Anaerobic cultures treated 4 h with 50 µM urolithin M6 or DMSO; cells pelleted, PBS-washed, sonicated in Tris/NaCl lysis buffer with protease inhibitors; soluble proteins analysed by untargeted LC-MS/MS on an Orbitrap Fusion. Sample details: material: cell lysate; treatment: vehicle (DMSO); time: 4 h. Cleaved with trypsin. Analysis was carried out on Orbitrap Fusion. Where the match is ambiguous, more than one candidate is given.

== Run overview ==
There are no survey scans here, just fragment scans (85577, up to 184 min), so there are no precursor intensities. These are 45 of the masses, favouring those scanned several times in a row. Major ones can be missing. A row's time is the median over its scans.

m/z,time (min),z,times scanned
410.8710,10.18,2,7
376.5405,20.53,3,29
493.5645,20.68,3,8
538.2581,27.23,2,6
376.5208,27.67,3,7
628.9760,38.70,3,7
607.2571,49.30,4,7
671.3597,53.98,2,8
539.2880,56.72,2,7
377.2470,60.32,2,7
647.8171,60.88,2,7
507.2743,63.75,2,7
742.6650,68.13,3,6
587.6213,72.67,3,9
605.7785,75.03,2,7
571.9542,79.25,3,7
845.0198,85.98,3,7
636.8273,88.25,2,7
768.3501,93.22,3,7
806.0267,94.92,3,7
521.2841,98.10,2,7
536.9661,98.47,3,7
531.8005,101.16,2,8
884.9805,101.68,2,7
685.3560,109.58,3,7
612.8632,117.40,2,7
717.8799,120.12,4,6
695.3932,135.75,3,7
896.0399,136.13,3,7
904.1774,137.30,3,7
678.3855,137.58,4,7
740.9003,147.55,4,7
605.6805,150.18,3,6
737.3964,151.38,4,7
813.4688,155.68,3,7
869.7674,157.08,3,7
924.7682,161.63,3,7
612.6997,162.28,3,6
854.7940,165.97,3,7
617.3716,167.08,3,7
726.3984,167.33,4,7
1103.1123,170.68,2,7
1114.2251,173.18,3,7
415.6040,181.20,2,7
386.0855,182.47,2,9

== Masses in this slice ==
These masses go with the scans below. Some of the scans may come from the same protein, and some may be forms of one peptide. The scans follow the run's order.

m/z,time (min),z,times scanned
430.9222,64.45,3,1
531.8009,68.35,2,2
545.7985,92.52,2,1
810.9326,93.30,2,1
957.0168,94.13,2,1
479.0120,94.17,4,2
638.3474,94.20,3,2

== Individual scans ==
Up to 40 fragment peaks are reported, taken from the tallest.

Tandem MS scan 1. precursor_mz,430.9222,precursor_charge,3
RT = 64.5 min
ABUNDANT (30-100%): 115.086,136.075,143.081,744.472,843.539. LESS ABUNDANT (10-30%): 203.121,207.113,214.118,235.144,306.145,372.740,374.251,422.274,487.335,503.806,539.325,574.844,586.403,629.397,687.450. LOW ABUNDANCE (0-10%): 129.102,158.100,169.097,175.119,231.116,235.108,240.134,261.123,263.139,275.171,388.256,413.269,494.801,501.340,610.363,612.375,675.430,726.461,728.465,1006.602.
Suggested sequence: AAAAYVGTVIAKR
Certainty: high, 99%
Peak identities: 175.119 is y1, 374.251 is y3, 487.335 is y4, 586.403 is y5, 687.450 is y6, 744.472 is y7, 372.740 is y7²⁺, 843.539 is y8, 422.274 is y8²⁺, 1006.602 is y9, 503.806 is y9²⁺, 539.325 is y10²⁺, 574.844 is y11²⁺, 610.363 is y12²⁺, 143.081 is b2, 214.118 is b3, 726.461 is y7-H2O, 413.269 is y8-H2O²⁺, 494.801 is y9-H2O²⁺, 115.086 is a2, 207.113 is internal AY-CO, 235.108 is internal AY, 235.144 is internal YV-CO, 263.139 is internal YV, 306.145 is internal AAY, 136.075 is immonium Y

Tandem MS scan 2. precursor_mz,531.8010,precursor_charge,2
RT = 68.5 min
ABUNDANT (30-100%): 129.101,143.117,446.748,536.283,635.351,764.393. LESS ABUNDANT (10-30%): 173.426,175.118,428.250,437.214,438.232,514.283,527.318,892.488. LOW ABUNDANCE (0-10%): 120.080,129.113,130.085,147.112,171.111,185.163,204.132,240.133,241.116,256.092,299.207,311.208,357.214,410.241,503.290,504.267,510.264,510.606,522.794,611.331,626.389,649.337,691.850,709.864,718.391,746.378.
Suggested sequence: GIKEVVFDR
Certainty: high, 99%
Peak identities: 175.118 is y1, 437.214 is y3, 536.283 is y4, 635.351 is y5, 764.393 is y6, 892.488 is y7, 446.748 is y7²⁺, 503.290 is y8²⁺, 171.111 is b2, 299.207 is b3, 428.250 is b4, 527.318 is b5, 626.389 is b6, 746.378 is y6-H2O, 438.232 is y7-NH3²⁺, 410.241 is b4-H2O, 143.117 is a2, 522.794 is precursor-H2O²⁺, 357.214 is internal KEV, 120.080 is immonium F, 129.113 is immonium R

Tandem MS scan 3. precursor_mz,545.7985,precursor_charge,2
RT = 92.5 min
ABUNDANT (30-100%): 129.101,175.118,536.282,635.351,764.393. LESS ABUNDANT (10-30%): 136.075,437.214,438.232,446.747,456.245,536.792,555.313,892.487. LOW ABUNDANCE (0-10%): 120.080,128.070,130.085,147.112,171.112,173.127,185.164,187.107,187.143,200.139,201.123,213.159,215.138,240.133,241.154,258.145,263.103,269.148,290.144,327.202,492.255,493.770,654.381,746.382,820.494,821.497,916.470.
Relative to scan 2, the neutral mass is about 27.99 Da heavier. Recurring here: scan 2's y1, y3, y4, y5, y6, y7 and y7²⁺. Shifted by that mass: scan 2's b3 to 327.202, b4 to 456.245, b5 to 555.313, b6 to 654.381.
Suggested sequence: [+27.9949]-GIKEVVFDR
Certainty: fairly high, 85%
Other candidates: another sequence or form - very low, 15%
Peak identities: 175.118 is y1, 290.144 is y2, 437.214 is y3, 536.282 is y4, 635.351 is y5, 764.393 is y6, 892.487 is y7, 446.747 is y7²⁺, 327.202 is b3, 456.245 is b4, 555.313 is b5, 654.381 is b6, 916.470 is b8, 746.382 is y6-H2O, 438.232 is b4-H2O, 171.112 is a2, 536.792 is precursor-H2O²⁺, 240.133 is internal KE-H2O, 258.145 is internal KE, 263.103 is internal FD, 120.080 is immonium F

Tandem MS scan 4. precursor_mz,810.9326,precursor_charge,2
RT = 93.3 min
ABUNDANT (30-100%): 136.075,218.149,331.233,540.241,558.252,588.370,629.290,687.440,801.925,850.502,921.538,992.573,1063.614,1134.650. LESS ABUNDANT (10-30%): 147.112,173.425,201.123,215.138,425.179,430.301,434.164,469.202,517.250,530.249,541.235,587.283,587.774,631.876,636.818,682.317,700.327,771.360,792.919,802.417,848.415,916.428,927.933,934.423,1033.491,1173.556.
Suggested sequence: [+27.9949]-TNDKAAAAYVGTVIAK
Certainty: fairly high, 85%
Other candidates: another sequence or form - very low, 15%
Peak identities: 147.112 is y1, 218.149 is y2, 331.233 is y3, 430.301 is y4, 588.370 is y6, 687.440 is y7, 850.502 is y8, 921.538 is y9, 992.573 is y10, 1063.614 is y11, 1134.650 is y12, 631.876 is y13²⁺, 558.252 is b5, 629.290 is b6, 700.327 is b7, 771.360 is b8, 934.423 is b9, 1033.491 is b10, 517.250 is b10²⁺, 201.123 is y2-NH3, 469.202 is b4-H2O, 540.241 is b5-H2O, 682.317 is b7-H2O, 1173.556 is b12-H2O, 587.283 is b12-H2O²⁺, 587.774 is b12-NH3²⁺, 636.818 is b13-H2O²⁺, 801.925 is precursor-H2O²⁺, 802.417 is precursor-NH3²⁺, 136.075 is immonium Y

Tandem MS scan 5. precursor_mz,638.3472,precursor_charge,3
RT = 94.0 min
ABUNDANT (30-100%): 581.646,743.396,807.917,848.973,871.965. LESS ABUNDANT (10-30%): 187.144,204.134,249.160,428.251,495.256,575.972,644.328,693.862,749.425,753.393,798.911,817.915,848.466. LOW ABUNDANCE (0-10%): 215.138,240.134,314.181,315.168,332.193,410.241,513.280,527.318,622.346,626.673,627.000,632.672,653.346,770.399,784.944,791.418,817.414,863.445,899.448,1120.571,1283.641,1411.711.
Against scan 2, this peptide measures about 850.43 Da heavier. Recurring here: that scan's b4 and b5. Shifted by that mass, divided by the ion's charge: scan 2's y7²⁺ to 871.965 (y15²⁺ here).
Suggested sequence: GIKEVVFDRGGFIYQGK
Certainty: high, 99%
Peak identities: 204.134 is y2, 332.193 is y3, 495.256 is y4, 513.280 is y9²⁺, 644.328 is y11²⁺, 693.862 is y12²⁺, 743.396 is y13²⁺, 807.917 is y14²⁺, 871.965 is y15²⁺, 581.646 is y15³⁺, 428.251 is b4, 527.318 is b5, 653.346 is b12²⁺, 791.418 is b14²⁺, 314.181 is y3-H2O, 315.168 is y3-NH3, 798.911 is y14-H2O²⁺, 863.445 is y15-NH3²⁺, 410.241 is b4-H2O, 632.672 is precursor-NH3³⁺

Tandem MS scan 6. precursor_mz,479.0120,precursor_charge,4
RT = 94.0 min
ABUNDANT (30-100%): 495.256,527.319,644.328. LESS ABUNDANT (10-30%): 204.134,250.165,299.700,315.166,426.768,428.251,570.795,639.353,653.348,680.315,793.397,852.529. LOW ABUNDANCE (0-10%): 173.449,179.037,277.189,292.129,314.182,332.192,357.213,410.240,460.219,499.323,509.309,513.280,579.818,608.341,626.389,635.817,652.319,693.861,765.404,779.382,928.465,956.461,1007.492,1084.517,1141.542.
Same neutral mass as scan 5, in a different charge state and at about the same time. Shared peaks include that scan's b5, b12²⁺, y2, y3, y4, y9²⁺, y11²⁺ and y12²⁺.
Suggested sequence: GIKEVVFDRGGFIYQGK
Certainty: high, 99%
Peak identities: 204.134 is y2, 332.192 is y3, 495.256 is y4, 608.341 is y5, 513.280 is y9²⁺, 570.795 is y10²⁺, 644.328 is y11²⁺, 693.861 is y12²⁺, 428.251 is b4, 527.319 is b5, 626.389 is b6, 579.818 is b11²⁺, 653.348 is b12²⁺, 314.182 is y3-H2O, 315.166 is y3-NH3, 635.817 is y11-NH3²⁺, 410.240 is b4-H2O, 509.309 is b5-H2O, 499.323 is a5, 292.129 is internal YQ, 357.213 is internal KEV

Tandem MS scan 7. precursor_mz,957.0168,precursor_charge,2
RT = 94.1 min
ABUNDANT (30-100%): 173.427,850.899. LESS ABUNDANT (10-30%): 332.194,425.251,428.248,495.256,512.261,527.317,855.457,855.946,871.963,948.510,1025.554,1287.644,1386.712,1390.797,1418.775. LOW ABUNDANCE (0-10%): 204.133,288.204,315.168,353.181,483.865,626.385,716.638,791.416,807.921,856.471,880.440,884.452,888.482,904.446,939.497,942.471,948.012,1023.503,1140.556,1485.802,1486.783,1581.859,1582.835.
Same neutral mass as scan 6, in a different charge state and at about the same time. Recurring here: scan 6's b4, b5, b6, y2, y3 and y4.
Suggested sequence: GIKEVVFDRGGFIYQGK
Certainty: high, 99%
Peak identities: 204.133 is y2, 332.194 is y3, 495.256 is y4, 1025.554 is y9, 1287.644 is y11, 1386.712 is y12, 1485.802 is y13, 807.921 is y14²⁺, 871.963 is y15²⁺, 428.248 is b4, 527.317 is b5, 626.385 is b6, 888.482 is b8, 1418.775 is b13, 1581.859 is b14, 791.416 is b14²⁺, 855.457 is b15²⁺, 315.168 is y3-NH3, 948.012 is precursor-H2O²⁺, 948.510 is precursor-NH3²⁺

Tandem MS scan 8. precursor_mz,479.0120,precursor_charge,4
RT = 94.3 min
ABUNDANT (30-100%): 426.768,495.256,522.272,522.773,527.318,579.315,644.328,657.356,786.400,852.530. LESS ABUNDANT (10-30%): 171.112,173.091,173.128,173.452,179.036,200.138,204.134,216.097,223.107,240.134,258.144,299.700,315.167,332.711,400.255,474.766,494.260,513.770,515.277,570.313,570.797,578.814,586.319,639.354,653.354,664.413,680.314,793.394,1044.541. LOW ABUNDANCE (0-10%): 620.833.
The same precursor as scan 6 and at about the same time. Shared peaks include that scan's b5, b12²⁺, y2, y4, y10²⁺ and y11²⁺.
Suggested sequence: GIKEVVFDRGGFIYQGK
Certainty: fairly high, 90%
Peak identities: 204.134 is y2, 495.256 is y4, 570.797 is y10²⁺, 644.328 is y11²⁺, 171.112 is b2, 527.318 is b5, 653.354 is b12²⁺, 315.167 is y3-NH3

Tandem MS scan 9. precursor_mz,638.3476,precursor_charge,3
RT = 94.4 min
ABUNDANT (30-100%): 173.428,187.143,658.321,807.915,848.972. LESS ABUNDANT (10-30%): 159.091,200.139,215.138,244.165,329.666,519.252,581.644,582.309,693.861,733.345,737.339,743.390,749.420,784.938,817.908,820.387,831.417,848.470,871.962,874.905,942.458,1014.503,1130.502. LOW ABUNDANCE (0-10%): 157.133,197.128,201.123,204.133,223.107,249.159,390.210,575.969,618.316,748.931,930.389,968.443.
Same precursor as scan 5 and at about the same time. The peaks in common include scan 5's y2, y12²⁺, y13²⁺, y14²⁺, y15²⁺ and y15³⁺.
Suggested sequence: GIKEVVFDRGGFIYQGK
Certainty: fairly high, 90%
Peak identities: 204.133 is y2, 693.861 is y12²⁺, 743.390 is y13²⁺, 807.915 is y14²⁺, 871.962 is y15²⁺, 581.644 is y15³⁺

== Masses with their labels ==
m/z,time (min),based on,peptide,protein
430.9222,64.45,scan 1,AAAAYVGTVIAKR,rplR
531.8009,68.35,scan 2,GIKEVVFDR,rplR
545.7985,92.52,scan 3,[+27.9949]-GIKEVVFDR,rplR
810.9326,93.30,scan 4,[+27.9949]-TNDKAAAAYVGTVIAK,rplR
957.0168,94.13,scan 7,GIKEVVFDRGGFIYQGK,rplR
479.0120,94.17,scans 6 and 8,GIKEVVFDRGGFIYQGK,rplR
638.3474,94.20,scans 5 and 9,GIKEVVFDRGGFIYQGK,rplR

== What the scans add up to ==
- Scans 1, 2, 3, 4, 5, 6, 7, 8 and 9: 4 peptides of Large ribosomal subunit protein uL18 (rplR, A0A3E2V8X1, Enterocloster citroniae). These scans cover residues 70-86 and 91-107 of its 122 residues.